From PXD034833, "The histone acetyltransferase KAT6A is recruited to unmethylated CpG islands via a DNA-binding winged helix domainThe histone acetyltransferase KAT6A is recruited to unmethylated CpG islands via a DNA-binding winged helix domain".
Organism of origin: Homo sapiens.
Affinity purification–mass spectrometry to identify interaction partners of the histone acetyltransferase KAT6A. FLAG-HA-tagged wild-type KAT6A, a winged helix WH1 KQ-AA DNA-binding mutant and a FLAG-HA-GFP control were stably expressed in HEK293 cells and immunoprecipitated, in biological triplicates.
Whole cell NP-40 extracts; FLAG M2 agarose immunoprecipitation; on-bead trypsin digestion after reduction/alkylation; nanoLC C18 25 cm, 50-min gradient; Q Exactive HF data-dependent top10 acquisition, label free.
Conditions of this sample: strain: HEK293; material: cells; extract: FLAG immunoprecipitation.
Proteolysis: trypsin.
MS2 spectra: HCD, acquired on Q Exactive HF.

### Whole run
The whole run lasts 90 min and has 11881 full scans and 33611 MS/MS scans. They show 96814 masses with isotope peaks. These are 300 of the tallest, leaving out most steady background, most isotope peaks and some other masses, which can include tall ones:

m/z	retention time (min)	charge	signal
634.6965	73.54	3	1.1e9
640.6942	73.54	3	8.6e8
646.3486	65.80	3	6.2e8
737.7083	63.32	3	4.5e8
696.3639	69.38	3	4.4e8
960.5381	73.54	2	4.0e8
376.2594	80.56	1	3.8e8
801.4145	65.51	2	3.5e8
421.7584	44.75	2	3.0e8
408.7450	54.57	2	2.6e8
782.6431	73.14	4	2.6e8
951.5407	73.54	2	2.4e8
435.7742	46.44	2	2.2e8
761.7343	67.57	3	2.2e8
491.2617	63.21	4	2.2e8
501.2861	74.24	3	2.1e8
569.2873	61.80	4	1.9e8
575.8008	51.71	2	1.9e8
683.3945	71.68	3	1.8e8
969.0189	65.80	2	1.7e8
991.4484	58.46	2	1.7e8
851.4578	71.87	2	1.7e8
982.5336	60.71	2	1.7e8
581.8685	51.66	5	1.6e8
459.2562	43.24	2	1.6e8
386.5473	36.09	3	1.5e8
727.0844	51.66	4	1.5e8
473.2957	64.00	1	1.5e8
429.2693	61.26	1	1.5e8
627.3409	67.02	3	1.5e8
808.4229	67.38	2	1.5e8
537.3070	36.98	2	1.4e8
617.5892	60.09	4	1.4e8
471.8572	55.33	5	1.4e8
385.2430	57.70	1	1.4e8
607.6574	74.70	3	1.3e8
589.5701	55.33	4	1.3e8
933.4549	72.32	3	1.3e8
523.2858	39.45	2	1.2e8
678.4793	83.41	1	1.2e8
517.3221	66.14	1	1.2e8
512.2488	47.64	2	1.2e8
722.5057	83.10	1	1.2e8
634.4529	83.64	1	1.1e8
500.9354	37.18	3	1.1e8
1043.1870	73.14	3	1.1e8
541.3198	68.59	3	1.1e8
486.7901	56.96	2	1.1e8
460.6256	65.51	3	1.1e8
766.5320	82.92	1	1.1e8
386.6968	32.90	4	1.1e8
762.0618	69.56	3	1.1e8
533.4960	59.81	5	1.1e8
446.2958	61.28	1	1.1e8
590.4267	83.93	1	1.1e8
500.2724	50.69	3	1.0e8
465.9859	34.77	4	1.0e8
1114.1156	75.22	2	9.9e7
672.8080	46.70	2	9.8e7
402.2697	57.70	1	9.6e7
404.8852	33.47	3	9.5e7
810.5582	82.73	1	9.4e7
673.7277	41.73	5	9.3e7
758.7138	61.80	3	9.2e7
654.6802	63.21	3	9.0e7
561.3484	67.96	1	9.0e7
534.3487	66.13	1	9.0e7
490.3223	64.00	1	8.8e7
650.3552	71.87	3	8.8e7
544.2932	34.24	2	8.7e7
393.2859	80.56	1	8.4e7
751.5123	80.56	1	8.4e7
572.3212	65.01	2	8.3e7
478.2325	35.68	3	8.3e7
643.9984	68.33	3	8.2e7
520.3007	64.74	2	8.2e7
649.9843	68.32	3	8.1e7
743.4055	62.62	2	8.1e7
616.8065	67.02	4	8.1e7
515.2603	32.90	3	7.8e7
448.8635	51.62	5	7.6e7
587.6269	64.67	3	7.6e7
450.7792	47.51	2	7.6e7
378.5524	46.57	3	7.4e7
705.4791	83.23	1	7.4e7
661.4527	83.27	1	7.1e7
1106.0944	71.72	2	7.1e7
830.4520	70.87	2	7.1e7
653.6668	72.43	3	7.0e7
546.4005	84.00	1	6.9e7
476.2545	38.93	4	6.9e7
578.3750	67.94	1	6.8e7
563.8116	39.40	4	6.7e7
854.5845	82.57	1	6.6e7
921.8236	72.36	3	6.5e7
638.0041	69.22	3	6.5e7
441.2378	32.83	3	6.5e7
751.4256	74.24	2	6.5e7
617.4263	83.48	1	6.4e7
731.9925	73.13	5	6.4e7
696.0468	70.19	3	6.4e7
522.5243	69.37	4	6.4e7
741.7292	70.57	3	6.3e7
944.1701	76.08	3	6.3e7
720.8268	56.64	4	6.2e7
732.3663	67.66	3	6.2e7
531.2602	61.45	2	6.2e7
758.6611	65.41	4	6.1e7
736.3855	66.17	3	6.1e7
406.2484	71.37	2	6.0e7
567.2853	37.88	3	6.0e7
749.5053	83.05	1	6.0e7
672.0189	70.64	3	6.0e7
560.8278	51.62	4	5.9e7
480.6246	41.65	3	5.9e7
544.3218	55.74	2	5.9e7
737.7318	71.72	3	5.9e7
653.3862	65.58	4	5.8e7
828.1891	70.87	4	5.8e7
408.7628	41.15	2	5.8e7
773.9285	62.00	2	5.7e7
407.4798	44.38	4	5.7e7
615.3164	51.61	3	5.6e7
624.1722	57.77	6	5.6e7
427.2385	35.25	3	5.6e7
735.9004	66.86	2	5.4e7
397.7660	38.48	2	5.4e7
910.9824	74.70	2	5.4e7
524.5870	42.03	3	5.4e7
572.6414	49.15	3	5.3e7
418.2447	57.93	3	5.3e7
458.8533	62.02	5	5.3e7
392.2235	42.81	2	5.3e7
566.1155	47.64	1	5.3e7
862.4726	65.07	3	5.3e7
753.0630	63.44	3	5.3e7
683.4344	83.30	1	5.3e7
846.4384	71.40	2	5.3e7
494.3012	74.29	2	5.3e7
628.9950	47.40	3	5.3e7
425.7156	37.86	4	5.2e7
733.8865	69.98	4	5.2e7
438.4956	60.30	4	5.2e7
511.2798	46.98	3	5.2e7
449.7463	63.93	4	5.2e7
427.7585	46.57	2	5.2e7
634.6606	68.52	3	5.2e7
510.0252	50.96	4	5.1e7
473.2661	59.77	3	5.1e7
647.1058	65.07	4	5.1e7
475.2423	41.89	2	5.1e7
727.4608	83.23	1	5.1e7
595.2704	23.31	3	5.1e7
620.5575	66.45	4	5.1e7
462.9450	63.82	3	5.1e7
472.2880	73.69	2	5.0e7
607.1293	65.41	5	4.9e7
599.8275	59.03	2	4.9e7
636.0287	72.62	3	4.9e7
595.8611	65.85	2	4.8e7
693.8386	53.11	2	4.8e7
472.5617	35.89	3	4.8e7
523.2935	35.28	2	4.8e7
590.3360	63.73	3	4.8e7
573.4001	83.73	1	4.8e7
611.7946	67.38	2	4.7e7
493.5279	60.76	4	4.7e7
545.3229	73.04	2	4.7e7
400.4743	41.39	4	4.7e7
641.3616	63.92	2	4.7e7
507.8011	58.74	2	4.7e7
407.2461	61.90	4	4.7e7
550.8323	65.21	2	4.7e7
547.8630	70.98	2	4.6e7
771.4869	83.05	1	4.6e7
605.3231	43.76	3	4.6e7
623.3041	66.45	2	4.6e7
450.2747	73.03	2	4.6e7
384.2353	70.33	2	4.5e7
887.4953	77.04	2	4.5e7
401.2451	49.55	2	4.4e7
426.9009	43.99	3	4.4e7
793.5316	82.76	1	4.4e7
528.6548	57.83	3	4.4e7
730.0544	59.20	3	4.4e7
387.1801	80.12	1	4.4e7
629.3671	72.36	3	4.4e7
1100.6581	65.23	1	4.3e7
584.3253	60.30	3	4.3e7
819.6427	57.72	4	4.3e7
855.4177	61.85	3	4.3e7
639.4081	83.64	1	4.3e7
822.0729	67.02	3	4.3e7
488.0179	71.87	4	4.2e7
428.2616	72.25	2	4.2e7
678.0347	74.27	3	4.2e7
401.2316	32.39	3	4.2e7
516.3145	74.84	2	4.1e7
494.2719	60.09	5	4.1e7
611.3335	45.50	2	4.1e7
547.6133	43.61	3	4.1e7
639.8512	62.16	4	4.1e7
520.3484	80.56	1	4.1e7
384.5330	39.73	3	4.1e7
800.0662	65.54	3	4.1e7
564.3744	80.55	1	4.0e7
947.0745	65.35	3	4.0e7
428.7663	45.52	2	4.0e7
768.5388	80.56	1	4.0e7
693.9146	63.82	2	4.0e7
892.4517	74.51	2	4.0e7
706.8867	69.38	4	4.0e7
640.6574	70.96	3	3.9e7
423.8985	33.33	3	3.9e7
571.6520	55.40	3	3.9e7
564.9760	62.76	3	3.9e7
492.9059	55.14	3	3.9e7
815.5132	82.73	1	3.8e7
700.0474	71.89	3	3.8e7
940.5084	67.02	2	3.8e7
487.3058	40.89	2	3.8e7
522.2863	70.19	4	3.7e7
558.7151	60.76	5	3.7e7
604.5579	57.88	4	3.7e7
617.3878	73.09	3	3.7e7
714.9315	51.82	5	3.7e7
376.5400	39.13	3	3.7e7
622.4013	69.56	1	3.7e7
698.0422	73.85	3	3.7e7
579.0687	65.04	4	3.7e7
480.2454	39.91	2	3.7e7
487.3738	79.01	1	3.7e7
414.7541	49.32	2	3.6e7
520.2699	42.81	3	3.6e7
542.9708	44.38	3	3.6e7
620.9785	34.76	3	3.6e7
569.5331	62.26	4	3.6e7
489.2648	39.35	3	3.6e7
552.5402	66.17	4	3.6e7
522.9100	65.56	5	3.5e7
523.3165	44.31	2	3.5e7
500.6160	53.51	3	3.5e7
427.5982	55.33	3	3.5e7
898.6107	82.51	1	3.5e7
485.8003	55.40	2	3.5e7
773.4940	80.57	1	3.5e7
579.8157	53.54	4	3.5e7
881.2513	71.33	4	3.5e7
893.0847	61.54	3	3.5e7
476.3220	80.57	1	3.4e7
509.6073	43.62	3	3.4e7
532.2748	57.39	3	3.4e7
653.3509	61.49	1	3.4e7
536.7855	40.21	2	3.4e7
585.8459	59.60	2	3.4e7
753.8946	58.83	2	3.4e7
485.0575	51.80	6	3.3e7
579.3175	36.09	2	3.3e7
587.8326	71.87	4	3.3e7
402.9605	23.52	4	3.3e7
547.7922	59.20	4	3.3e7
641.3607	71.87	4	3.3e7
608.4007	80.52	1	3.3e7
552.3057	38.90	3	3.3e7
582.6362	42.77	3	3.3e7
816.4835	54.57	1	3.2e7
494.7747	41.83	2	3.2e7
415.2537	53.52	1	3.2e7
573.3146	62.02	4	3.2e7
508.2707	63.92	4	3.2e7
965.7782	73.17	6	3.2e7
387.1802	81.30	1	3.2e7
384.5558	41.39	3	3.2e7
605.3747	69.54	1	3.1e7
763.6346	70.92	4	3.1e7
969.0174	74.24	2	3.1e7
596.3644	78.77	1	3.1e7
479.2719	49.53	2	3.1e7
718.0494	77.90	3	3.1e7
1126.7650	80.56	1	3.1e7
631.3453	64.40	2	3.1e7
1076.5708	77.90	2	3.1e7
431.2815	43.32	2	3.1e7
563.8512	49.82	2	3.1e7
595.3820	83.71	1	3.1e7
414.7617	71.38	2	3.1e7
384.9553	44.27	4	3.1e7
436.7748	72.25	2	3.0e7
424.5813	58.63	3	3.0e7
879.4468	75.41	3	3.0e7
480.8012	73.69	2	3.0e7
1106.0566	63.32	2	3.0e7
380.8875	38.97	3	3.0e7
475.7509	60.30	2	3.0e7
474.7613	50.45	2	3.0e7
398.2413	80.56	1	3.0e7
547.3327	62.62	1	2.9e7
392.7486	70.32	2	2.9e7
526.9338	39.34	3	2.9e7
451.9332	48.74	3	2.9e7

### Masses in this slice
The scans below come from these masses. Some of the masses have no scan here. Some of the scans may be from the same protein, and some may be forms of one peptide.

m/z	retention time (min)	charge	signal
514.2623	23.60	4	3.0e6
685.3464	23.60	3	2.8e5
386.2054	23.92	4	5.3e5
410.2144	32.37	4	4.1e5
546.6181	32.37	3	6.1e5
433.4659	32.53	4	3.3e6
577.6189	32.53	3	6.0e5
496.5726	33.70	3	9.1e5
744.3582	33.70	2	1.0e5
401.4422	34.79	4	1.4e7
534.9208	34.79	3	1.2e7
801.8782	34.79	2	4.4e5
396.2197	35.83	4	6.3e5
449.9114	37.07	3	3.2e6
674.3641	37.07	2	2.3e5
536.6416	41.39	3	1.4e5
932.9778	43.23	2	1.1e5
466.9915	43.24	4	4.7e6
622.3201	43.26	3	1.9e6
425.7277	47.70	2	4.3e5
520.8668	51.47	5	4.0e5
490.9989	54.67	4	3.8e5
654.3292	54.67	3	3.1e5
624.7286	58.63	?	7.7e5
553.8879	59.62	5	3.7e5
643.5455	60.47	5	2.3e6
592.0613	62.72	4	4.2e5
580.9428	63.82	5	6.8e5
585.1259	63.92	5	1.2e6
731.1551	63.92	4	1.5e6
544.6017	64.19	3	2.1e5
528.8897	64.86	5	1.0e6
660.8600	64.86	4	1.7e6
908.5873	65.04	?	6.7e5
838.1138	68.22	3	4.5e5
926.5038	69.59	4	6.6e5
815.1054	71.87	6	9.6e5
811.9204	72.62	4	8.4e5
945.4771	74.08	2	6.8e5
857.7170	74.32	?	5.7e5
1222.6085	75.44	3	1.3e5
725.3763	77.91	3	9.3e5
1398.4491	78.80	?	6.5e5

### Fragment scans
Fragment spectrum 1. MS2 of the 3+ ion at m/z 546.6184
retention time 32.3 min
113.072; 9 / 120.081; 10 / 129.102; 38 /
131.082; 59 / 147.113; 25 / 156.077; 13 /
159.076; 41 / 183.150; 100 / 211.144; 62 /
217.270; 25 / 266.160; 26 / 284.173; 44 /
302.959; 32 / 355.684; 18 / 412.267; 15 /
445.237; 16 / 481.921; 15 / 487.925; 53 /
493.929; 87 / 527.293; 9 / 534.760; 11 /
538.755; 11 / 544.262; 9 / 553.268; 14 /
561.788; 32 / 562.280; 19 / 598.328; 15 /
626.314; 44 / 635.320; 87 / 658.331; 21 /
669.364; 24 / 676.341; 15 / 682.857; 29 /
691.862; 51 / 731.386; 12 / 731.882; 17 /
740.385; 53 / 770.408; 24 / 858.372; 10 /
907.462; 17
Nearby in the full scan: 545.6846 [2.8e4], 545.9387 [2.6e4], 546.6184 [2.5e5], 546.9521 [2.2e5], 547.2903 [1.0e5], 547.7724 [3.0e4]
Peak annotations:
120.081: immonium F
129.102: y1-H2O+
131.082: a2+
147.113: y1+
159.076: b2+
183.150: int(PL-CO)
211.144: int(PL)
266.160: y2-H2O+
284.173: y2+
412.267: y3+
445.237: y8-H2O++
493.929: y13+++
527.293: y4+
553.268: y10-NH3++
561.788: y10++
598.328: y5+
626.314: y11-H2O++
635.320: y11++
669.364: y6+
682.857: y12-H2O++
691.862: y12++
731.386: b7+
731.882: y13-NH3++
740.385: y13++
770.408: y7+
907.462: y8+
Leading candidate: ASPLFSQHTAADKHK
P(correct): 99%
Other possibilities: -
Source protein: Pre-rRNA-processing protein TSR1 homolog (TSR1, Q2NL82)

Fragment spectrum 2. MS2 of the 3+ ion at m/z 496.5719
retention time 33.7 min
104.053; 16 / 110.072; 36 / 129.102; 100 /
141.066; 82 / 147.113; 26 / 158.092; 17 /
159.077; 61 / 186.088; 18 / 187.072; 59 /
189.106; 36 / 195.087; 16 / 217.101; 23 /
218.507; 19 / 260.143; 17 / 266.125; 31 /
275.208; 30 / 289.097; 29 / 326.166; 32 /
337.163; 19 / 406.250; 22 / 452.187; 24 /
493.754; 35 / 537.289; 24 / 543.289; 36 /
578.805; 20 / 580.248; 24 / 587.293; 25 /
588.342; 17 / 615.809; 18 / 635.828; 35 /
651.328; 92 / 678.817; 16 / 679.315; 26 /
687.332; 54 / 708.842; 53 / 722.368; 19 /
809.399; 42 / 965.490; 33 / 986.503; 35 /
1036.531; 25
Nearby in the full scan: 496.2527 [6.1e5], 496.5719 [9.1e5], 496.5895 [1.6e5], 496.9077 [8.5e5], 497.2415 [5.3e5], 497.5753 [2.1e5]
Peak annotations:
104.053: immonium M
110.072: immonium H
129.102: y1-H2O+
147.113: y1+
158.092: int(AN-CO)
159.077: a2+
186.088: int(AN)
187.072: b2+
195.087: int(GH)
260.143: int(MK)
266.125: int(AGH)
275.208: y2+
326.166: y5++
337.163: int(AGHA)
406.250: y3+
452.187: b5+
537.289: y4+
580.248: b7+
587.293: y11++
615.809: y12++
651.328: y5+
679.315: b8+
708.842: y14++
722.368: y6+
809.399: y7+
965.490: y9+
1036.531: y10+
Leading candidate: ADAGHAGVSANMMKK
P(correct): 90%
Other possibilities: -
Source protein: Spindlin-1 (SPIN1, Q9Y657)

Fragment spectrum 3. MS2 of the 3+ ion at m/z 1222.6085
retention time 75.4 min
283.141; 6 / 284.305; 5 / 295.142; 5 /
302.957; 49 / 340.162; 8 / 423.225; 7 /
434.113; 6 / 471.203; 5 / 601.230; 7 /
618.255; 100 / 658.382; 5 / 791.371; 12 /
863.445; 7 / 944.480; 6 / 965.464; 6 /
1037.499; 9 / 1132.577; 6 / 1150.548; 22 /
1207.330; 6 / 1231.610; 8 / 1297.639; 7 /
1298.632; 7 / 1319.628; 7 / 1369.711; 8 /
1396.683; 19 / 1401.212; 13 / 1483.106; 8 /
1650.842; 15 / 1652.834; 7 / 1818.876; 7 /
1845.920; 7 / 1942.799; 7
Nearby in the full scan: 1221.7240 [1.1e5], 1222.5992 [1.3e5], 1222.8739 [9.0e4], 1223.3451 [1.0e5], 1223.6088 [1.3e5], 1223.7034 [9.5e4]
Peak annotations:
283.141: int(PQG)
340.162: int(PQGG)
423.225: int(VPEP)
471.203: int(PQGGM)
601.230: y6-NH3+
618.255: y6+
658.382: b5+
791.371: int(PKWTYD)
1037.499: b8+
1297.639: b10+
1298.632: b10+ M+1
1396.683: b11+
1818.876: b15+
1845.920: y17+
Leading candidate: VFPKWTYDPYVPEPVPWLKSEISSTVPQGGME via the M+2 peak
P(correct): 60%
Other possibilities: -
Source protein: Pre-rRNA-processing protein TSR1 homolog (TSR1, Q2NL82), if the peptide is right

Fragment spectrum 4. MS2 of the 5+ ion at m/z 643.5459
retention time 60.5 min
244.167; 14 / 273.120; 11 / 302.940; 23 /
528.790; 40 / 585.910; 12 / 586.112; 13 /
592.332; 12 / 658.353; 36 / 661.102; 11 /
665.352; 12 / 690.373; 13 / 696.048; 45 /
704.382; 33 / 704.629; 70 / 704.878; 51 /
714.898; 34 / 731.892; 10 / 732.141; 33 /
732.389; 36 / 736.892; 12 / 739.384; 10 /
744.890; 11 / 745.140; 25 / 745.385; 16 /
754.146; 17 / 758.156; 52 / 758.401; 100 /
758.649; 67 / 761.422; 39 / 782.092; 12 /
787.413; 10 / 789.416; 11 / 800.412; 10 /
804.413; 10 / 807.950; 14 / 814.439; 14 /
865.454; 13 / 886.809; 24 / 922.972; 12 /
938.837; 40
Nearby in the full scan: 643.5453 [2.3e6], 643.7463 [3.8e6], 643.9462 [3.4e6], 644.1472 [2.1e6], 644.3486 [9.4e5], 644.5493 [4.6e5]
Peak annotations:
244.167: a3+
658.353: y11++
714.898: y12++
800.412: b15++
807.950: y14++
865.454: y15++
886.809: b25+++
922.972: y16++
938.837: b26+++
Leading candidate: ALSQGVESVKKEIDDSVLGQTGPYRRPQR
P(correct): 90%
Other possibilities: -
Source protein: Mitochondrial import inner membrane translocase subunit TIM44 (TIMM44, O43615)

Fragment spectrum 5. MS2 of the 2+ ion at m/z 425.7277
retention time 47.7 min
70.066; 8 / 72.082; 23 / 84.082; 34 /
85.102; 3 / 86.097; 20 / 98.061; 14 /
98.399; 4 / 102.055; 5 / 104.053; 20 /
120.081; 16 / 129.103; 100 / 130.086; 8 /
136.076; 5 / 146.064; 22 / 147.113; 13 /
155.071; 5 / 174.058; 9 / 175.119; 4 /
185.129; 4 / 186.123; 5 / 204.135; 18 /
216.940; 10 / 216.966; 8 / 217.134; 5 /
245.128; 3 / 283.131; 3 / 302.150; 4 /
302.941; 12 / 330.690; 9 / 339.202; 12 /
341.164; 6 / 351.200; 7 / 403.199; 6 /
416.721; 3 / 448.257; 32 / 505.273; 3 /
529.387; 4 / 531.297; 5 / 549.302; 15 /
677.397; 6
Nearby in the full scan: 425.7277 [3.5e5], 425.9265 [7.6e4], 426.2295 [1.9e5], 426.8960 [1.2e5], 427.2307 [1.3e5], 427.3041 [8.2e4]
Peak annotations:
70.066: immonium P
84.082: immonium K-NH3
104.053: immonium M
120.081: immonium F
129.103: y1-H2O+
130.086: y1-NH3+
146.064: a1+
147.113: y1+
174.058: b1+
186.123: y2-H2O+
204.135: y2+
217.134: int(PF-CO)
245.128: int(PF)
302.150: b2+
330.690: y6-NH3++
339.202: y6++
351.200: y3+
403.199: b3+
416.721: parent-H2O++
448.257: y4+
531.297: y5-H2O+
549.302: y5+
677.397: y6+
Leading candidate: [Acetyl]-MKTPFGK
P(correct): 99%
Other possibilities: -
Source protein: Spindlin-1 (SPIN1, Q9Y657) (or a close relative)

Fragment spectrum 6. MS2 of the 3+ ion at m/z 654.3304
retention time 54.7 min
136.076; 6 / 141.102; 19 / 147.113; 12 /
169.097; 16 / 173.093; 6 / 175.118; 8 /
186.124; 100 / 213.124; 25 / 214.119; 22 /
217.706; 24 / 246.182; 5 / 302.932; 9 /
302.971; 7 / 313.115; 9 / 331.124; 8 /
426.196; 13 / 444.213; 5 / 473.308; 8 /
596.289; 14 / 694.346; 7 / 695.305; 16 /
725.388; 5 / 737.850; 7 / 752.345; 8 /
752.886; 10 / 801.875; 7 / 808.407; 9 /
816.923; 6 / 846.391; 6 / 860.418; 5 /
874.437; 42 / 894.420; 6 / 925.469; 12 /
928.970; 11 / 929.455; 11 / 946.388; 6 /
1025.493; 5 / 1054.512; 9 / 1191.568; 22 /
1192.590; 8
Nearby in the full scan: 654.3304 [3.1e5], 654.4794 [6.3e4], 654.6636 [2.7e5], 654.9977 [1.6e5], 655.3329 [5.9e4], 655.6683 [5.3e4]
Peak annotations:
147.113: y1+
186.124: a2+
214.119: b2+
246.182: y2+
313.115: int(DQS-H2O)
331.124: int(DQS)
473.308: y4+
596.289: y10++
725.388: y6+
752.886: y13++
801.875: b14++
808.407: y14-NH3++
816.923: y14++
874.437: y15++
925.469: y8+
1054.512: y9+
1191.568: y10+
Leading candidate: NVDQSLIHEAEHDNLVK
P(correct): 99%
Other possibilities: -
Source protein: Probable ATP-dependent RNA helicase DDX60 (DDX60, Q8IY21)

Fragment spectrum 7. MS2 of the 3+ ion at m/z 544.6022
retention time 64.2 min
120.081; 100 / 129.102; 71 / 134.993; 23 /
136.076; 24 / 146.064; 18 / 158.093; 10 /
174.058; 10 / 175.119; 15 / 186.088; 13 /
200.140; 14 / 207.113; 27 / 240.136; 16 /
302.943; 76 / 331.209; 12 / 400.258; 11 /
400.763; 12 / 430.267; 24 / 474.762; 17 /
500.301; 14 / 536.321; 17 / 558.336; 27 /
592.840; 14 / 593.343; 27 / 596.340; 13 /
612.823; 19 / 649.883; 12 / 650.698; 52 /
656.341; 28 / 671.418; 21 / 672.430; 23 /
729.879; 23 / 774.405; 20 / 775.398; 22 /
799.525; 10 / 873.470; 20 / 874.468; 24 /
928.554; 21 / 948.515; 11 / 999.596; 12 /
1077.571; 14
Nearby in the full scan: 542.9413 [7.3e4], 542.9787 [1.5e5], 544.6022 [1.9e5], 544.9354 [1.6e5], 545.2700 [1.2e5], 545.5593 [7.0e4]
Peak annotations:
120.081: immonium F
129.102: y1-H2O+
146.064: a1+
174.058: b1+
474.762: y8++
612.823: y10++
656.341: y11++
729.879: y12++
874.468: y7-NH3+
948.515: y8+
1077.571: y9+
Leading candidate: [Acetyl]-MFSFEGDFKTRPK
P(correct): 90%
Other possibilities: -
Source protein: Ubiquitin-protein ligase E3C (UBE3C, Q15386)
Apparently also in the isolation window: SATKVTADVINAAEKLQVVGR, charge 4, m/z 543.31; its peaks: y1+ 175.119, y3+ 331.209, y5+ 558.336, y6+ 671.418, b8+ 774.405, b9+ 873.470, y8+ 928.554, y9+ 999.596

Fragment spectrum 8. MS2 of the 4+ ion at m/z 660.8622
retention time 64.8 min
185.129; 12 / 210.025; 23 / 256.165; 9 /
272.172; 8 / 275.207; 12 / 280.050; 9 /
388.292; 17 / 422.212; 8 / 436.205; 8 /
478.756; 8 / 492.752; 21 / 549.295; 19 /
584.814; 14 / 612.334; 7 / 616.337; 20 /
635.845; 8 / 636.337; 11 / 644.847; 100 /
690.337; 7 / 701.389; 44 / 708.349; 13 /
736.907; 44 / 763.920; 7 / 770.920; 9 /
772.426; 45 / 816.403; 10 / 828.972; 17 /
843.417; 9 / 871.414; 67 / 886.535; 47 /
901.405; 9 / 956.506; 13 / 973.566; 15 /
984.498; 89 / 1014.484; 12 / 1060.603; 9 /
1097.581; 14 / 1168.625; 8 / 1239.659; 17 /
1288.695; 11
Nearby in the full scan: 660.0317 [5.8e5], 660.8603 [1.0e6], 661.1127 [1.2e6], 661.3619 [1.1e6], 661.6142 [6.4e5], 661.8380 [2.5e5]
Peak annotations:
185.129: int(LA)
256.165: int(LAA)
275.207: y2+
388.292: y3+
492.752: b8++
549.295: b9++
584.814: b10++
612.334: int(PSAKDI)
616.337: y12++
635.845: y13-H2O++
636.337: y13-NH3++
644.847: y13++
690.337: b6-H2O+
701.389: y14++
708.349: b6+
736.907: y15++
763.920: y16-NH3++
772.426: y16++
828.972: y17++
843.417: a7+
871.414: b7+
886.535: y8+
956.506: a8+
973.566: y9+
984.498: b8+
1060.603: y10+
1097.581: b9+
1168.625: b10+
1239.659: b11+
1288.695: y13+
Leading candidate: MRYVASYLLAALGGNSSPSAKDIKK
P(correct): 99%
Other possibilities: -
Source protein: Large ribosomal subunit protein P2 (RPLP2, P05387)

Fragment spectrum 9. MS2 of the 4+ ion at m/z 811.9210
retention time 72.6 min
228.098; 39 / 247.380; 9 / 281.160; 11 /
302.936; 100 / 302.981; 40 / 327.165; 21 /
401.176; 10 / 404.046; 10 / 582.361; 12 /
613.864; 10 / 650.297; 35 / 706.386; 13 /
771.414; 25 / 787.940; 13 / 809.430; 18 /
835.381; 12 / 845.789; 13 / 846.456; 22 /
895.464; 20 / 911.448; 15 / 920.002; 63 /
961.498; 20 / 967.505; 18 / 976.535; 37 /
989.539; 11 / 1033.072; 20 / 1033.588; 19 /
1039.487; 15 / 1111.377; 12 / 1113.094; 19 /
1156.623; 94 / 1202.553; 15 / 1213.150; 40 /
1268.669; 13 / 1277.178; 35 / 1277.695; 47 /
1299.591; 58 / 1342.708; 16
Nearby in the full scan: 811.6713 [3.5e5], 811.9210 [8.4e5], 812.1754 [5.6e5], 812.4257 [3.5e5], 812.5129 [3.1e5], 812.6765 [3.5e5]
Peak annotations:
228.098: b3-H2O+
327.165: b4-H2O+
706.386: y13++
771.414: y21+++
895.464: y24+++
920.002: y17++
961.498: b26+++
976.535: y18++
1033.072: y19++
1113.094: y20++
1156.623: y21++
1213.150: y22++
1268.669: y23-NH3++
1277.178: y23++
1342.708: y24++
Leading candidate: GSTVNTMQISC[Carbamidomethyl]LLGQIELEGRRPPLMASGK via the M+1 peak
P(correct): 80%
Other possibilities: GSTVN[Deamidated]TMQISC[Carbamidomethyl]LLGQIELEGRRPPLMASGK (10%)
Deamidation and a 13C precursor both add about 1 Da.
Source protein: DNA-directed RNA polymerase I subunit RPA1 (POLR1A, O95602)

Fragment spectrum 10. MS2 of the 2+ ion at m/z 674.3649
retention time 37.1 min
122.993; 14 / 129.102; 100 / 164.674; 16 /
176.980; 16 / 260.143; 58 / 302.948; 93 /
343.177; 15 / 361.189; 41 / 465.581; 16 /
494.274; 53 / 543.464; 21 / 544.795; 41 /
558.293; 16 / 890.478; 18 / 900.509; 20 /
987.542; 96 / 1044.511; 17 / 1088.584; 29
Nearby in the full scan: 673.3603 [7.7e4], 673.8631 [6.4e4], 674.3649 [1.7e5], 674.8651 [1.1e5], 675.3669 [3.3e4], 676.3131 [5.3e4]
Peak annotations:
260.143: b2+
343.177: b3-H2O+
361.189: b3+
494.274: y9++
544.795: y10++
558.293: y5+
890.478: y8+
987.542: y9+
1088.584: y10+
Leading candidate: MKTPFGKTPGQR
P(correct): 90%
Other possibilities: -
Source protein: Spindlin-1 (SPIN1, Q9Y657)

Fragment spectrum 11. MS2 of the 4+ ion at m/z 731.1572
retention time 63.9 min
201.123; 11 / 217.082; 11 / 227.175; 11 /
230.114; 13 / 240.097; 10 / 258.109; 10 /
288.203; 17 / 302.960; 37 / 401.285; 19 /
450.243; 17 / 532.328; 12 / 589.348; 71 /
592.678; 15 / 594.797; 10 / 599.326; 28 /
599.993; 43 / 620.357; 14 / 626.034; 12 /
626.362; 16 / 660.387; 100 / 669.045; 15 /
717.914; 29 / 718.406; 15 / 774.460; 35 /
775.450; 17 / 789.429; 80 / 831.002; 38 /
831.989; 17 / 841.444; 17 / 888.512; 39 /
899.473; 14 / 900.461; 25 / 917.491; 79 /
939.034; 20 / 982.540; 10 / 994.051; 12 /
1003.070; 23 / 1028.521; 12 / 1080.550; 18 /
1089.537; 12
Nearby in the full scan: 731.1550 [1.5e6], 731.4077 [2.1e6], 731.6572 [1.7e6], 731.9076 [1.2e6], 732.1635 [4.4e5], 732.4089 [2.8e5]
Peak annotations:
217.082: int(DT)
227.175: int(LL)
230.114: int(TQ)
240.097: int(QE-H2O)
258.109: int(QE)
288.203: y2+
401.285: y3+
450.243: y8-H2O++
532.328: y4+
589.348: y5+
592.678: b15+++
626.362: b16+++
660.387: y6+
669.045: b17+++
717.914: b12++
774.460: b13++
789.429: y7+
831.002: b14++
888.512: b15++
899.473: y8-H2O+
900.461: y8-NH3+
917.491: y8+
939.034: b16++
994.051: b17-H2O++
1003.070: b17++
1028.521: y9-NH3+
1080.550: b9+
Leading candidate: AVEKRFPHDKLLLLDTQQEAGMLLR
P(correct): 99%
Other possibilities: -
Source protein: Pre-rRNA-processing protein TSR1 homolog (TSR1, Q2NL82)

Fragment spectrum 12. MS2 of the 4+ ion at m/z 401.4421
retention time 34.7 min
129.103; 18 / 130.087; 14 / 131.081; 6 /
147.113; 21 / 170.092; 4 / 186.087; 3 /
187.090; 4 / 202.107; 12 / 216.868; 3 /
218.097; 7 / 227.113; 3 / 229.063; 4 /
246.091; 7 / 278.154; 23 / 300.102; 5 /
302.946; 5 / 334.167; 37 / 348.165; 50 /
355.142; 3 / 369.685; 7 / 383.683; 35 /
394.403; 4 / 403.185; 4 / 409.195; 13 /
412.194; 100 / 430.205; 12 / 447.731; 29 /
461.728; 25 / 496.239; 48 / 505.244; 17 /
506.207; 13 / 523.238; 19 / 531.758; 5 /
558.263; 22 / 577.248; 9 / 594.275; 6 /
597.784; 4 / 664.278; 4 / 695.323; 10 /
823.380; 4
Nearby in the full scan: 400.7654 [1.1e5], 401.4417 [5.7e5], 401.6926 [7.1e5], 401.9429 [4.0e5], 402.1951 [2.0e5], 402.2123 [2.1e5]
Peak annotations:
129.103: y1-H2O+
130.087: y1-NH3+
147.113: y1+
186.087: int(AN)
218.097: int(NM-CO)
227.113: b2-NH3+
246.091: int(NM)
278.154: y2+
348.165: b7++
383.683: b8++
403.185: b9-H2O++
409.195: y3+
412.194: b9++
430.205: b4+
461.728: b10++
496.239: b11-H2O++
505.244: b11++
506.207: y4-NH3+
523.238: y4+
531.758: b12-H2O++
558.263: b6+
577.248: y5-NH3+
594.275: y5+
597.784: b13++
664.278: y6-NH3+
695.323: b7+
823.380: b9+
Leading candidate: SRADAGHAGVSANMMK
P(correct): 99%
Other possibilities: -
Source protein: Spindlin-1 (SPIN1, Q9Y657)

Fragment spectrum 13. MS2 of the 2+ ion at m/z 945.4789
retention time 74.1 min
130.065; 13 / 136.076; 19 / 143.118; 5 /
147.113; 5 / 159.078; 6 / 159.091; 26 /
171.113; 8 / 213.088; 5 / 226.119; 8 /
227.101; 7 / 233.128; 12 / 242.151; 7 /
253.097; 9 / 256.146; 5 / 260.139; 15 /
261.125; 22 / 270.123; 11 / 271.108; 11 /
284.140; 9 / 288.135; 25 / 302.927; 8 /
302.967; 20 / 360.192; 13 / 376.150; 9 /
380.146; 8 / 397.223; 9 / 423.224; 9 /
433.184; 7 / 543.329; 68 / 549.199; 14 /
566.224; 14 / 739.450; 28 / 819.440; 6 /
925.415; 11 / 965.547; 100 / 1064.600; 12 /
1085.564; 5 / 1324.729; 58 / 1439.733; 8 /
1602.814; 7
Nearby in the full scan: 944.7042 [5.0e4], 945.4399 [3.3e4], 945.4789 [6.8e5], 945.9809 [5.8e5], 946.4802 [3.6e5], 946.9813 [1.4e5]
Peak annotations:
136.076: immonium Y
147.113: y1+
159.091: immonium W
213.088: int(DP)
227.101: int(PE)
233.128: int(PY-CO)
256.146: int(PW-CO)
260.139: a2+
261.125: int(PY)
270.123: b2-H2O+
284.140: int(PW)
288.135: b2+
360.192: int(PYV)
376.150: int(YDP)
380.146: int(TYD)
397.223: int(PWL)
423.224: int(VPEP)
433.184: b3-H2O+
543.329: y4+
566.224: b4+
739.450: y6+
925.415: b7+
965.547: y8+
1324.729: y11+
1602.814: y13+
Leading candidate: WTYDPYVPEPVPWLK
P(correct): 99%
Other possibilities: -
Source protein: Pre-rRNA-processing protein TSR1 homolog (TSR1, Q2NL82)

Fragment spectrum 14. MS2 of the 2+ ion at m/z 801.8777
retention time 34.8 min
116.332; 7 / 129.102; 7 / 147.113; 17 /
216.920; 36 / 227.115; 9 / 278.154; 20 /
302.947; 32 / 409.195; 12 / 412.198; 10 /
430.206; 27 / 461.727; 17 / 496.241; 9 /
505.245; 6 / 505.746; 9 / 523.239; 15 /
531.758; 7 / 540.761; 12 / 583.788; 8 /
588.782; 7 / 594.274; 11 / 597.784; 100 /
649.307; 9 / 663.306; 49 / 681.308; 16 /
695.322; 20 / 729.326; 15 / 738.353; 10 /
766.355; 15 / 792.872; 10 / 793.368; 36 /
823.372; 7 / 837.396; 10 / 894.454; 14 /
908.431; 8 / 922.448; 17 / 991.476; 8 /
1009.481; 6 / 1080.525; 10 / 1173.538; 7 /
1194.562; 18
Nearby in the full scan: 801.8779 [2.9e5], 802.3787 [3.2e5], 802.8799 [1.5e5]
Same neutral mass as scan 12, in a different charge state and at about the same time. The peaks in common include that scan's b10++, b11++, b13++, y1+, y2+, y3+, y4+ and y5+.
Peak annotations:
129.102: y1-H2O+
147.113: y1+
227.115: b2-NH3+
278.154: y2+
409.195: y3+
412.198: b9++
430.206: b4+
461.727: b10++
496.241: b11-H2O++
505.245: b11++
523.239: y4+
531.758: b12-H2O++
540.761: b12++
588.782: b13-H2O++
594.274: y5+
597.784: b13++
663.306: b14++
681.308: y6+
695.322: b7+
766.355: b8+
792.872: parent-H2O++
793.368: parent-NH3++
823.372: b9+
837.396: y8+
894.454: a10+
908.431: y9+
922.448: b10+
991.476: b11-H2O+
1009.481: b11+
1080.525: b12+
1173.538: y12+
1194.562: b13+
Leading candidate: SRADAGHAGVSANMMK
P(correct): 99%
Other possibilities: -
Source protein: Spindlin-1 (SPIN1, Q9Y657)

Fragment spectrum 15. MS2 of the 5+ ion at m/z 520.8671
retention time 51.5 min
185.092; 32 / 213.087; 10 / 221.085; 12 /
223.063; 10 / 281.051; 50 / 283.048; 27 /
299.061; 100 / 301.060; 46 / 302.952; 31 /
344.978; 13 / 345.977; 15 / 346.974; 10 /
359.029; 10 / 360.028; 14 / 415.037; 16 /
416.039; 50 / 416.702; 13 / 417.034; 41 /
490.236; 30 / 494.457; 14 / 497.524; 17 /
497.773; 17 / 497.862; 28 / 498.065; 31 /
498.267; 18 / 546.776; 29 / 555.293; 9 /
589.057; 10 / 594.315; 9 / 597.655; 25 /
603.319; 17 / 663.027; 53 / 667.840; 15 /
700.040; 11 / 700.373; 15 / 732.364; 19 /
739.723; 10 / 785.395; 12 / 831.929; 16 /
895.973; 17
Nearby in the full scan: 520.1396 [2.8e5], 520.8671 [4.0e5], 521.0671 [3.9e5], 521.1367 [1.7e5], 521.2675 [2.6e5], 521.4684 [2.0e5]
Peak annotations:
185.092: a2+
213.087: b2+
416.702: y6++
490.236: y7++
497.862: y21^5
498.065: y21^5 M+1
498.267: y21^5 M+2
546.776: y8++
597.655: y14+++
603.319: y9++
663.027: y16+++
667.840: y10++
732.364: y11++
739.723: y18+++
831.929: y13++
895.973: y14++
Leading candidate: DPGNTEPVKAKEELIFHC[Carbamidomethyl]GFRR
P(correct): 99%
Other possibilities: -
Source protein: Pre-rRNA-processing protein TSR1 homolog (TSR1, Q2NL82)

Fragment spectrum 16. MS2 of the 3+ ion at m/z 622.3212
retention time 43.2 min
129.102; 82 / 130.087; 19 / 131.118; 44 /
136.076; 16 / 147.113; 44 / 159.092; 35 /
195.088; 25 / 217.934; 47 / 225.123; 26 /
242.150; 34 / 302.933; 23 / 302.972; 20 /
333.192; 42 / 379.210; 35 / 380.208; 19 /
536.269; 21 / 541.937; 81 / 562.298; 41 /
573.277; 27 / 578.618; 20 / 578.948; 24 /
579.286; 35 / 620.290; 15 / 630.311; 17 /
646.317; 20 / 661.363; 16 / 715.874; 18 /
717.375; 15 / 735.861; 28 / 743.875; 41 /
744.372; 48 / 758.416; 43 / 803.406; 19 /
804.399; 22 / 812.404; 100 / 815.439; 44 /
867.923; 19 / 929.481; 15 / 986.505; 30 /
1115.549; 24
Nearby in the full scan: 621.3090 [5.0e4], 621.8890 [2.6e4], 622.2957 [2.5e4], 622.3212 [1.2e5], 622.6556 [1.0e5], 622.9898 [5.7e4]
Peak annotations:
129.102: y1-H2O+
130.087: y1-NH3+
147.113: y1+
159.092: immonium W
195.088: int(HG)
225.123: b2-NH3+
242.150: b2+
333.192: y2+
379.210: b3+
541.937: y14+++
562.298: y4+
661.363: y5+
743.875: y13++
744.372: y13++ M+1
758.416: y6+
803.406: y14-H2O++
812.404: y14++
815.439: y7+
867.923: y15-NH3++
929.481: y8+
986.505: y9+
1115.549: y10+
Leading candidate: IQHGWKEGNGPVTQWK
P(correct): 99%
Other possibilities: -
Source protein: Spindlin-1 (SPIN1, Q9Y657)

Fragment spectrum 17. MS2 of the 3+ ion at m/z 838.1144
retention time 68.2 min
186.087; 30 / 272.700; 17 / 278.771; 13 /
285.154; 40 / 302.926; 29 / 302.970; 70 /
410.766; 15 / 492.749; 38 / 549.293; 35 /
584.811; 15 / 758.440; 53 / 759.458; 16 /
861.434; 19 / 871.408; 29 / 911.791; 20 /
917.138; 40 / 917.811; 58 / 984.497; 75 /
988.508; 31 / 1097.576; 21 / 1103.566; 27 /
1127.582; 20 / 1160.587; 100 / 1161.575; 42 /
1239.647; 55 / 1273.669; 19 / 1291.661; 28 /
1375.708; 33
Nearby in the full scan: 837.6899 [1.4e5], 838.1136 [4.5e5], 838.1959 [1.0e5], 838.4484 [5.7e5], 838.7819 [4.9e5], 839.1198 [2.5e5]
Compared with scan 8, the neutral mass is about 128.10 Da lighter. Recurring here: scan 8's b7+, b8+, b8++, b9+, b9++, b10++ and b11+. Moved by the same mass: that scan's y8+ to 758.440 (y7+ here), y13+ to 1160.587 (y12+ here).
Peak annotations:
492.749: b8++
549.293: b9++
584.811: b10++
758.440: y7+
871.408: b7+
984.497: b8+
1097.576: b9+
1103.566: y11+
1160.587: y12+
1239.647: b11+
1273.669: y13+
Leading candidate: MRYVASYLLAALGGNSSPSAKDIK
P(correct): 90%
Other possibilities: -
Source protein: Large ribosomal subunit protein P2 (RPLP2, P05387)

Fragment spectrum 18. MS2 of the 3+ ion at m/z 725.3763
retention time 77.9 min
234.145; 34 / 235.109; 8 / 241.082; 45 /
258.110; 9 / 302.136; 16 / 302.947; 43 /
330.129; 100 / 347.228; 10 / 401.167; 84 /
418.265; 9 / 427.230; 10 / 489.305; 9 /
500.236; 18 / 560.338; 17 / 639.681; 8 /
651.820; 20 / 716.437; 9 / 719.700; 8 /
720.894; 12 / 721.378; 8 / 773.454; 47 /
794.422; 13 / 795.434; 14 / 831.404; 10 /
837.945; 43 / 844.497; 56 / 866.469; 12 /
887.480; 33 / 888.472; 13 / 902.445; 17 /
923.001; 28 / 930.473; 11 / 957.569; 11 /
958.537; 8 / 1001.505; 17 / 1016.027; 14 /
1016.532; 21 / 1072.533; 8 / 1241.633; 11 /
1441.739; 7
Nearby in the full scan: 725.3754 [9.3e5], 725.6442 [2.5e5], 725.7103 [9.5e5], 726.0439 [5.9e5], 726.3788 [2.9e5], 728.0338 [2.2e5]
Peak annotations:
241.082: b2-H2O+
302.136: a3+
330.129: b3+
401.167: b4+
719.700: parent-NH3+++
887.480: y15++
923.001: y16++
Leading candidate: EEAATADPLIKSRDPYKNR
P(correct): 40%
Other possibilities: -
Source protein: T-lymphocyte surface antigen Ly-9 (LY9, Q9HBG7), if the peptide is right

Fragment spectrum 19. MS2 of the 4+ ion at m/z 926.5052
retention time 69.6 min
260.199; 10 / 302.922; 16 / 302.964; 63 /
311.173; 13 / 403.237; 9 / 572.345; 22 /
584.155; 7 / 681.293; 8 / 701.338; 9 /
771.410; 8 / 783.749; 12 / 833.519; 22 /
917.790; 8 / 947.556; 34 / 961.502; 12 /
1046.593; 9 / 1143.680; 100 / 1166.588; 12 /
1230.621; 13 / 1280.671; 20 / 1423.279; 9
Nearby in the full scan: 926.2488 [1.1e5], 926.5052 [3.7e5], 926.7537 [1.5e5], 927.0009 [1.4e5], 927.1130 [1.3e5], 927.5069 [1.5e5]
Peak annotations:
260.199: y2+
311.173: int(PVN)
572.345: y10++
833.519: y7+
947.556: y8+
1143.680: y10+
1166.588: b21++
1230.621: b22++
Leading candidate: IQHGWKEGNGPVTQWKGTVLDQVPVNPSLYLIK via the M+1 peak
P(correct): 55%
Other possibilities: -
Source protein: Spindlin-1 (SPIN1, Q9Y657), if the peptide is right

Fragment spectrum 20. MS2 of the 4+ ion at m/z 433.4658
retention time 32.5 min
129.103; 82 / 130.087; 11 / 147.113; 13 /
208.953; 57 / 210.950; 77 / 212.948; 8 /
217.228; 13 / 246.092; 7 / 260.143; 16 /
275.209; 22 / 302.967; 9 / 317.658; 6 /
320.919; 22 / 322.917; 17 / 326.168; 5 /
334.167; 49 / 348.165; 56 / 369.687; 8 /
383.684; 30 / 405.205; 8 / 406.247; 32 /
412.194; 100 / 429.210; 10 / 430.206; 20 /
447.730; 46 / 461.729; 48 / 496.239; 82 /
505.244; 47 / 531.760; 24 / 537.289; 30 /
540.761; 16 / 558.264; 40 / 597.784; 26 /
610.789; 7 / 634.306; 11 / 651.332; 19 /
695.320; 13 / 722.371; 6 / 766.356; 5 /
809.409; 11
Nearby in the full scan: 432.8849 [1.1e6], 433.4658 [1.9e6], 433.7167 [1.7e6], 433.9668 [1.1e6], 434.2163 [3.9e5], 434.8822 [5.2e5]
Relative to scan 14, the neutral mass is about 128.09 Da heavier. Recurring here: scan 14's b7+, b8+, b9++, b10++, b11++, b12++, b13++ and y1+. Shifted by that mass: scan 14's y2+ to 406.247 (y3+ here), y3+ to 537.289 (y4+ here), y4+ to 651.332 (y5+ here), y5+ to 722.371 (y6+ here), y6+ to 809.409 (y7+ here).
Peak annotations:
129.103: y1-H2O+
130.087: y1-NH3+
147.113: y1+
246.092: int(NM)
260.143: int(MK)
275.209: y2+
317.658: y5-NH3++
326.168: y5++
348.165: b7++
383.684: b8++
405.205: y7++
406.247: y3+
412.194: b9++
429.210: parent-NH3++++
430.206: b4+
461.729: b10++
496.239: b11-H2O++
505.244: b11++
531.760: b12-H2O++
537.289: y4+
540.761: b12++
558.264: b6+
597.784: b13++
634.306: y5-NH3+
651.332: y5+
695.320: b7+
722.371: y6+
766.356: b8+
809.409: y7+
Leading candidate: SRADAGHAGVSANMMKK
P(correct): 99%
Other possibilities: -
Source protein: Spindlin-1 (SPIN1, Q9Y657)

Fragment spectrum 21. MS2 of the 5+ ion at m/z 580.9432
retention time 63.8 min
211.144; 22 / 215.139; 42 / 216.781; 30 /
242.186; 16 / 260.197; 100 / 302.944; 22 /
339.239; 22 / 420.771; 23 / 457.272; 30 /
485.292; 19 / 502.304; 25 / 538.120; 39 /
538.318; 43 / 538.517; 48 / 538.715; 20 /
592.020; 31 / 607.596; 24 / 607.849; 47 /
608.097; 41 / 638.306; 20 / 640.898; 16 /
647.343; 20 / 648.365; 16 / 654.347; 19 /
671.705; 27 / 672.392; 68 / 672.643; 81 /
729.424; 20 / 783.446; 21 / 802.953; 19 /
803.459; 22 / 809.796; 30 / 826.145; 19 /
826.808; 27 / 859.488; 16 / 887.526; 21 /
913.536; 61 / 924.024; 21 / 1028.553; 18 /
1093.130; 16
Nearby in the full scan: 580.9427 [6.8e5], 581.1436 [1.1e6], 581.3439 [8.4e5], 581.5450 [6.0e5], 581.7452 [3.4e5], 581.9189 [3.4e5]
Peak annotations:
215.139: b2+
242.186: y2-H2O+
260.197: y2+
339.239: int(PIK)
457.272: y8++
502.304: int(PIKY)
538.120: y23^5
538.318: y23^5 M+1
538.517: y23^5 M+2
538.715: y23^5 M+3
647.343: y11++
654.347: int(PEALKD)
783.446: y20+++
802.953: y14++
803.459: y14++ M+1
826.145: y21+++
859.488: y15++
913.536: y8+
924.024: y16++
1028.553: y9+
1093.130: y19++
Leading candidate: TIPIKYPLKEIVVIHQDPEALKDIK
P(correct): 90%
Other possibilities: -
Source protein: Isoleucine--tRNA ligase, cytoplasmic (IARS1, P41252)

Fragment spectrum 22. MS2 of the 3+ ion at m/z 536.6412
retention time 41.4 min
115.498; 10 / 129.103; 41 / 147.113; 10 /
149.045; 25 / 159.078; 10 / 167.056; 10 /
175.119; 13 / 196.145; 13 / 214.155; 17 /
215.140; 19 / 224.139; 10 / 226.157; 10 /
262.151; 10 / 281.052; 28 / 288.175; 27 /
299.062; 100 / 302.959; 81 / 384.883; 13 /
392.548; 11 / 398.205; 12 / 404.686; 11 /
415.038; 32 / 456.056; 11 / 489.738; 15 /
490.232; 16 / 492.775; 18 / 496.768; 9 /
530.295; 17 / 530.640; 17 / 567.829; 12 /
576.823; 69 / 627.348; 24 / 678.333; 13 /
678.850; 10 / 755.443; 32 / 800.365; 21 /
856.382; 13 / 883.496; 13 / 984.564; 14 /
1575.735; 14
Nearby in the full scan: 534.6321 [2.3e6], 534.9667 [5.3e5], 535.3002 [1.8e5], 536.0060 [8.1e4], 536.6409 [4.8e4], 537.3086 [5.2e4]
Peak annotations:
129.103: y1-H2O+
147.113: y1+
214.155: a2+
224.139: b2-H2O+
398.205: int(PATGA)
492.775: y10++
530.295: y5+
530.640: parent-H2O+++
576.823: y12++
627.348: y13++
755.443: y7+
883.496: y9+
Leading candidate: QLLTPATGAPKPQGTK
P(correct): 90%
Other possibilities: -
Source protein: DNA-directed RNA polymerase I subunit RPA1 (POLR1A, O95602)

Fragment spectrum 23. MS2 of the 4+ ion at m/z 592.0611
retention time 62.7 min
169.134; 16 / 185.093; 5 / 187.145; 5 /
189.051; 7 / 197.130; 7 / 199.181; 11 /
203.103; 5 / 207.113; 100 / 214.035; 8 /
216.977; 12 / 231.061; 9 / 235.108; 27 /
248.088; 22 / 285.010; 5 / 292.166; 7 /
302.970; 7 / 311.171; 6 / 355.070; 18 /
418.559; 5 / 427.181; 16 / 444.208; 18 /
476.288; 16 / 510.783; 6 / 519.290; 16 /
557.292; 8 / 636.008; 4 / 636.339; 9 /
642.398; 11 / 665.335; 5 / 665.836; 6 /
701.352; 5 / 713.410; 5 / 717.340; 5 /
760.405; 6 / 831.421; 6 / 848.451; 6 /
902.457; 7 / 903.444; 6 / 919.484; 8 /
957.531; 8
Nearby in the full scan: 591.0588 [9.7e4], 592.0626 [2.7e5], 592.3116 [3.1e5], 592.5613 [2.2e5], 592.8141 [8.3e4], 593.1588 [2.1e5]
Peak annotations:
169.134: int(PV-CO)
185.093: int(TT-H2O)
197.130: int(PV)
203.103: int(TT)
207.113: a2+
231.061: y2-NH3+
235.108: b2+
248.088: y2+
292.166: int(YK)
311.171: int(PVN)
427.181: y4-NH3+
444.208: y4+
476.288: int(AYKI)
557.292: y5+
665.335: b12-H2O++
665.836: b12-H2O++ M+1
831.421: y7-NH3+
848.451: y7+
902.457: y8-NH3+
919.484: y8+
Leading candidate: SFTTTIHKVNSMVAYKIPVND
P(correct): 90%
Other possibilities: -
Source protein: Mitotic spindle assembly checkpoint protein MAD2A (MAD2L1, Q13257)

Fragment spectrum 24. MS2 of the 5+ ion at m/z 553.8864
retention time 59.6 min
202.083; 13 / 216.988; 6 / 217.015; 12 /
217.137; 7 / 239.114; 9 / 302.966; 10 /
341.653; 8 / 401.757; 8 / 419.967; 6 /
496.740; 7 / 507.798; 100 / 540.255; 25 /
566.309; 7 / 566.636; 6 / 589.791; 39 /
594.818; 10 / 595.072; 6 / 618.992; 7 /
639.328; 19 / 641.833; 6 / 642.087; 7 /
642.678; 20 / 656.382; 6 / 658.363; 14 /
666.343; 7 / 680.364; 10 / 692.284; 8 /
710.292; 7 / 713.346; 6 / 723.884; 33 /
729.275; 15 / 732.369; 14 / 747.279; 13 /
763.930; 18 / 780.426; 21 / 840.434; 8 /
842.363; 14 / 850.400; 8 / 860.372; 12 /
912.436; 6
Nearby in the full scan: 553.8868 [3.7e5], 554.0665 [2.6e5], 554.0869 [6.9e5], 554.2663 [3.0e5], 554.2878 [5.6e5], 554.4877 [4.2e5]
Peak annotations:
202.083: b2+
401.757: y6++
507.798: y8++
566.309: y14+++
618.992: y16+++
642.678: y17+++
658.363: y11++
680.364: y18+++
710.292: b7-NH3+
723.884: y12++
780.426: y13++
840.434: y14-NH3++
Leading candidate: SNGMHSLIATGHLMSVDPDRMVIKR
P(correct): 90%
Other possibilities: -
Source protein: Pre-rRNA-processing protein TSR1 homolog (TSR1, Q2NL82)

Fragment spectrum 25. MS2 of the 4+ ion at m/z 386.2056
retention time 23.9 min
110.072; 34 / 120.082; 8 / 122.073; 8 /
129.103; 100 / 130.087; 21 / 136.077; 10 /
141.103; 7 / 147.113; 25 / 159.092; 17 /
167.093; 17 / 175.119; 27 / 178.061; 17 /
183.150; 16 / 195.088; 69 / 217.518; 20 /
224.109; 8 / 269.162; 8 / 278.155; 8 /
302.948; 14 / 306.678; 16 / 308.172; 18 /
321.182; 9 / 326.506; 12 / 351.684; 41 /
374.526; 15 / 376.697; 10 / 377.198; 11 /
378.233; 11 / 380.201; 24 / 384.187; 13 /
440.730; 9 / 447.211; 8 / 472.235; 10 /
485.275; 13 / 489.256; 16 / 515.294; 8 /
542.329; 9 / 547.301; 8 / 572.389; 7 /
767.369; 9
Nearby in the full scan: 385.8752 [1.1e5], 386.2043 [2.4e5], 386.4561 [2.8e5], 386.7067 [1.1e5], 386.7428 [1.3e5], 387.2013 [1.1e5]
Peak annotations:
110.072: immonium H
129.103: y1-H2O+
130.087: y1-NH3+
147.113: y1+
167.093: a2+
195.088: b2+
278.155: y2+
308.172: b3+
326.506: y9+++
384.187: y7++
440.730: y8++
472.235: y4+
489.256: y9++
547.301: b5-H2O+
767.369: y7+
Leading candidate: GHIKEPLGTHGHMK
P(correct): 99%
Other possibilities: -
Source protein: Pre-rRNA-processing protein TSR1 homolog (TSR1, Q2NL82)

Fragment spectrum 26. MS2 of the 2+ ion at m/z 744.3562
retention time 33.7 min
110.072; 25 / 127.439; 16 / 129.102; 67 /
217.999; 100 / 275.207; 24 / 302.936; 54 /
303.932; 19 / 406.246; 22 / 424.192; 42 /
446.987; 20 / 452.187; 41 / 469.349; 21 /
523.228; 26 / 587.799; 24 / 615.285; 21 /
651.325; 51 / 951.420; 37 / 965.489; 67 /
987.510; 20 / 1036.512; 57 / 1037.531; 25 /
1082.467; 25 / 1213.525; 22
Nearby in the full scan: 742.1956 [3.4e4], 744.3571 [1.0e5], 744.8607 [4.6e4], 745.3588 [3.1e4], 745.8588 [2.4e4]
The same neutral mass as scan 2, in a different charge state and at about the same time. Recurring here: that scan's b5+, y2+, y3+, y5+, y9+ and y10+.
Peak annotations:
110.072: immonium H
129.102: y1-H2O+
275.207: y2+
406.246: y3+
424.192: a5+
452.187: b5+
523.228: b6+
651.325: y5+
951.420: b11+
965.489: y9+
1036.512: y10+
1082.467: b12+
1213.525: b13+
Leading candidate: ADAGHAGVSANMMKK
P(correct): 90%
Other possibilities: -
Source protein: Spindlin-1 (SPIN1, Q9Y657)

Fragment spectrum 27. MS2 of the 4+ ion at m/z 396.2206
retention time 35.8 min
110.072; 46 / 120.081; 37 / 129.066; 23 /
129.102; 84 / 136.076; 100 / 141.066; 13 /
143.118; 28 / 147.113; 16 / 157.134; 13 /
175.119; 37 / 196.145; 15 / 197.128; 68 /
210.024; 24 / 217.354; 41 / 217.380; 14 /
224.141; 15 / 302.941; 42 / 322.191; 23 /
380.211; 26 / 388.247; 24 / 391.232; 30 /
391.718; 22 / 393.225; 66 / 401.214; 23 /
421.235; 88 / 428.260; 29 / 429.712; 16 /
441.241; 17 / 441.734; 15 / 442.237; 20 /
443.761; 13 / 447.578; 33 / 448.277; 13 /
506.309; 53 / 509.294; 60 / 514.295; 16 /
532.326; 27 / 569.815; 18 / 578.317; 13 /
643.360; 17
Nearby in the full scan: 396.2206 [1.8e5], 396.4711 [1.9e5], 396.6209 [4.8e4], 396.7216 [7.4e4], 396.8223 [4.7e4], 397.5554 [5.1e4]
Peak annotations:
110.072: immonium H
120.081: immonium F
175.119: y1+
224.141: b2-H2O+
322.191: y2+
391.718: parent-H2O++++
393.225: y3+
441.734: y7-NH3++
447.578: y11+++
506.309: y4+
514.295: y8++
569.815: y9-NH3++
578.317: y9++
Leading candidate: QLANQKQQHLAFR
P(correct): 99%
Other possibilities: -
Source protein: Pre-rRNA-processing protein TSR1 homolog (TSR1, Q2NL82)

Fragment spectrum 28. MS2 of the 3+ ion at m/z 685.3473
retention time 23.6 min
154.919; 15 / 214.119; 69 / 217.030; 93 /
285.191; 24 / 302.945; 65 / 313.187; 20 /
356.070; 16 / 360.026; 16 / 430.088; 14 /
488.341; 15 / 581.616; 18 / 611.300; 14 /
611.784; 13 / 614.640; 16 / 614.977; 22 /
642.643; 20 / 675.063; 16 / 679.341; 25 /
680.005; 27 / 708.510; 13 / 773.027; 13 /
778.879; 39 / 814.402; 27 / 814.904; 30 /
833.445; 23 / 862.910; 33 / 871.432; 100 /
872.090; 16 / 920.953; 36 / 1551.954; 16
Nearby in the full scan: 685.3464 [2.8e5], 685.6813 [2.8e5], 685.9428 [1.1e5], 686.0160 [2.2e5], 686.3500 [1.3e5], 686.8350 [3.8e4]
Peak annotations:
214.119: b3+
285.191: a4+
313.187: b4+
611.300: b12++
679.341: parent-H2O+++
778.879: y13++
814.402: y14++
814.904: y14++ M+1
833.445: y7+
862.910: y15-NH3++
871.432: y15++
920.953: y16++
Leading candidate: GGVVNAAKEEHETDEKRGK
P(correct): 90%
Other possibilities: -
Source protein: U2 snRNP-associated SURP motif-containing protein (U2SURP, O15042)

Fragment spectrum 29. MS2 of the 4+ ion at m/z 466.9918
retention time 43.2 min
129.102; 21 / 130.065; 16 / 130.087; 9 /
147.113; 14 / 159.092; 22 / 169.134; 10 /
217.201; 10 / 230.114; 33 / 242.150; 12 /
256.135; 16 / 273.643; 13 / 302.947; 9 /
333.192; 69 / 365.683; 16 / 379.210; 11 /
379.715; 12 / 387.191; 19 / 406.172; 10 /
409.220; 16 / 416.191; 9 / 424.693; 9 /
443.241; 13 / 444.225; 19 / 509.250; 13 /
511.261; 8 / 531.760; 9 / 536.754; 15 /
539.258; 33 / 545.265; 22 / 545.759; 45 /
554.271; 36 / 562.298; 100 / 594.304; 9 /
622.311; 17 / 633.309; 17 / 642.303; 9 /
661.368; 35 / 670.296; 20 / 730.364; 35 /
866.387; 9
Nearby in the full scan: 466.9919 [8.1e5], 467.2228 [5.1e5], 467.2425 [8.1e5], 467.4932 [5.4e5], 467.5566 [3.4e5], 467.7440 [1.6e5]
The same neutral mass as scan 16, at another charge and at about the same time. Shared peaks include that scan's b2+, b3+, y1+, y2+, y4+ and y5+.
Peak annotations:
129.102: y1-H2O+
130.087: y1-NH3+
147.113: y1+
159.092: immonium W
230.114: int(TQ)
242.150: b2+
333.192: y2+
379.210: b3+
379.715: y6++
416.191: int(TQW)
443.241: y3-H2O+
444.225: y3-NH3+
545.759: b10-NH3++
554.271: b10++
562.298: y4+
622.311: b5+
661.368: y5+
Leading candidate: IQHGWKEGNGPVTQWK
P(correct): 99%
Other possibilities: -
Source protein: Spindlin-1 (SPIN1, Q9Y657)

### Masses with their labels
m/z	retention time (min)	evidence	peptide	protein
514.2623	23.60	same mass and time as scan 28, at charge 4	GGVVNAAKEEHETDEKRGK	U2SURP
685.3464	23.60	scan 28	GGVVNAAKEEHETDEKRGK	U2SURP
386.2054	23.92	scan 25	GHIKEPLGTHGHMK	TSR1
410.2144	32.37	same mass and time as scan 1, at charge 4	ASPLFSQHTAADKHK	TSR1
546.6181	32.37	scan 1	ASPLFSQHTAADKHK	TSR1
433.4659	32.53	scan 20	SRADAGHAGVSANMMKK	SPIN1
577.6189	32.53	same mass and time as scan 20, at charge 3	SRADAGHAGVSANMMKK	SPIN1
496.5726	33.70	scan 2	ADAGHAGVSANMMKK	SPIN1
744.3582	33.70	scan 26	ADAGHAGVSANMMKK	SPIN1
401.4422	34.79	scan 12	SRADAGHAGVSANMMK	SPIN1
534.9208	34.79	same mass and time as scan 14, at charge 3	SRADAGHAGVSANMMK	SPIN1
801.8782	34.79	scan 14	SRADAGHAGVSANMMK	SPIN1
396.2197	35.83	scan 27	QLANQKQQHLAFR	TSR1
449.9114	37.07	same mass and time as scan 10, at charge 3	MKTPFGKTPGQR	SPIN1
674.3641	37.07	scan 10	MKTPFGKTPGQR	SPIN1
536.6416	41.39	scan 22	QLLTPATGAPKPQGTK	POLR1A
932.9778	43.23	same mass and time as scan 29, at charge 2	IQHGWKEGNGPVTQWK	SPIN1
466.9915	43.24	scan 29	IQHGWKEGNGPVTQWK	SPIN1
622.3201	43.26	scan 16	IQHGWKEGNGPVTQWK	SPIN1
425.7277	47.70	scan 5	[Acetyl]-MKTPFGK	SPIN1 (or a close relative)
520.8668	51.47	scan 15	DPGNTEPVKAKEELIFHC[Carbamidomethyl]GFRR	TSR1
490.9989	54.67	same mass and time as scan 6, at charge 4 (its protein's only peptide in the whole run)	NVDQSLIHEAEHDNLVK	DDX60 (rests on one peptide)
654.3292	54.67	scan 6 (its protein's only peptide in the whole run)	NVDQSLIHEAEHDNLVK	DDX60 (rests on one peptide)
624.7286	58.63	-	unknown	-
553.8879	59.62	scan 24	SNGMHSLIATGHLMSVDPDRMVIKR	TSR1
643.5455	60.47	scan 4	ALSQGVESVKKEIDDSVLGQTGPYRRPQR	TIMM44
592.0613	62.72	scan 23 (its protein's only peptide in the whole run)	SFTTTIHKVNSMVAYKIPVND	MAD2L1 (rests on one peptide)
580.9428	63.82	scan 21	TIPIKYPLKEIVVIHQDPEALKDIK	IARS1
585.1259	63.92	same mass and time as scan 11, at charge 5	AVEKRFPHDKLLLLDTQQEAGMLLR	TSR1
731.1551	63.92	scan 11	AVEKRFPHDKLLLLDTQQEAGMLLR	TSR1
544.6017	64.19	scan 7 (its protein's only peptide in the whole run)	[Acetyl]-MFSFEGDFKTRPK	UBE3C (rests on one peptide)
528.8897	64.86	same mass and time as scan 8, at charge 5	MRYVASYLLAALGGNSSPSAKDIKK	RPLP2
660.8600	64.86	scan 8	MRYVASYLLAALGGNSSPSAKDIKK	RPLP2
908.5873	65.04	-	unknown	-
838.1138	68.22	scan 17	MRYVASYLLAALGGNSSPSAKDIK	RPLP2
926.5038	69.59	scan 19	IQHGWKEGNGPVTQWKGTVLDQVPVNPSLYLIK via the M+1 peak (uncertain)	SPIN1, if the peptide is right
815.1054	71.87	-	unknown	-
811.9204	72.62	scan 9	GSTVNTMQISC[Carbamidomethyl]LLGQIELEGRRPPLMASGK via the M+1 peak (uncertain)	POLR1A
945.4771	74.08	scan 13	WTYDPYVPEPVPWLK	TSR1
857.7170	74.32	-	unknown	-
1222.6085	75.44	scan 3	VFPKWTYDPYVPEPVPWLKSEISSTVPQGGME via the M+2 peak (uncertain)	TSR1, if the peptide is right
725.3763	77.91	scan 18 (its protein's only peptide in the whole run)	EEAATADPLIKSRDPYKNR (only a guess)	LY9, if the peptide is right (rests on one peptide)
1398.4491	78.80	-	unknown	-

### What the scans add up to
- Scans 1, 11, 13, 15, 24, 25 and 27: 7 peptides of Pre-rRNA-processing protein TSR1 homolog (TSR1, Q2NL82). These scans cover residues 210-247, 601-622, 625-639, 672-696, 739-752 and 777-791 of its 804 residues. Scan 3 may belong here too.
- Scans 2, 5, 10, 12, 14, 16, 20, 26 and 29: 6 peptides of Spindlin-1 (SPIN1, Q9Y657). These scans cover residues 1-29 and 58-73 of its 262 residues. 1 of the peptides could also come from a close relative. Scan 19 may belong here too.
- Scans 8 and 17: 2 peptides of Large ribosomal subunit protein P2 (RPLP2, P05387). These scans cover residues 1-25 of its 115 residues.
- Scans 9 and 22: 2 peptides of DNA-directed RNA polymerase I subunit RPA1 (POLR1A, O95602). These scans cover residues 521-536 and 904-933 of its 1720 residues.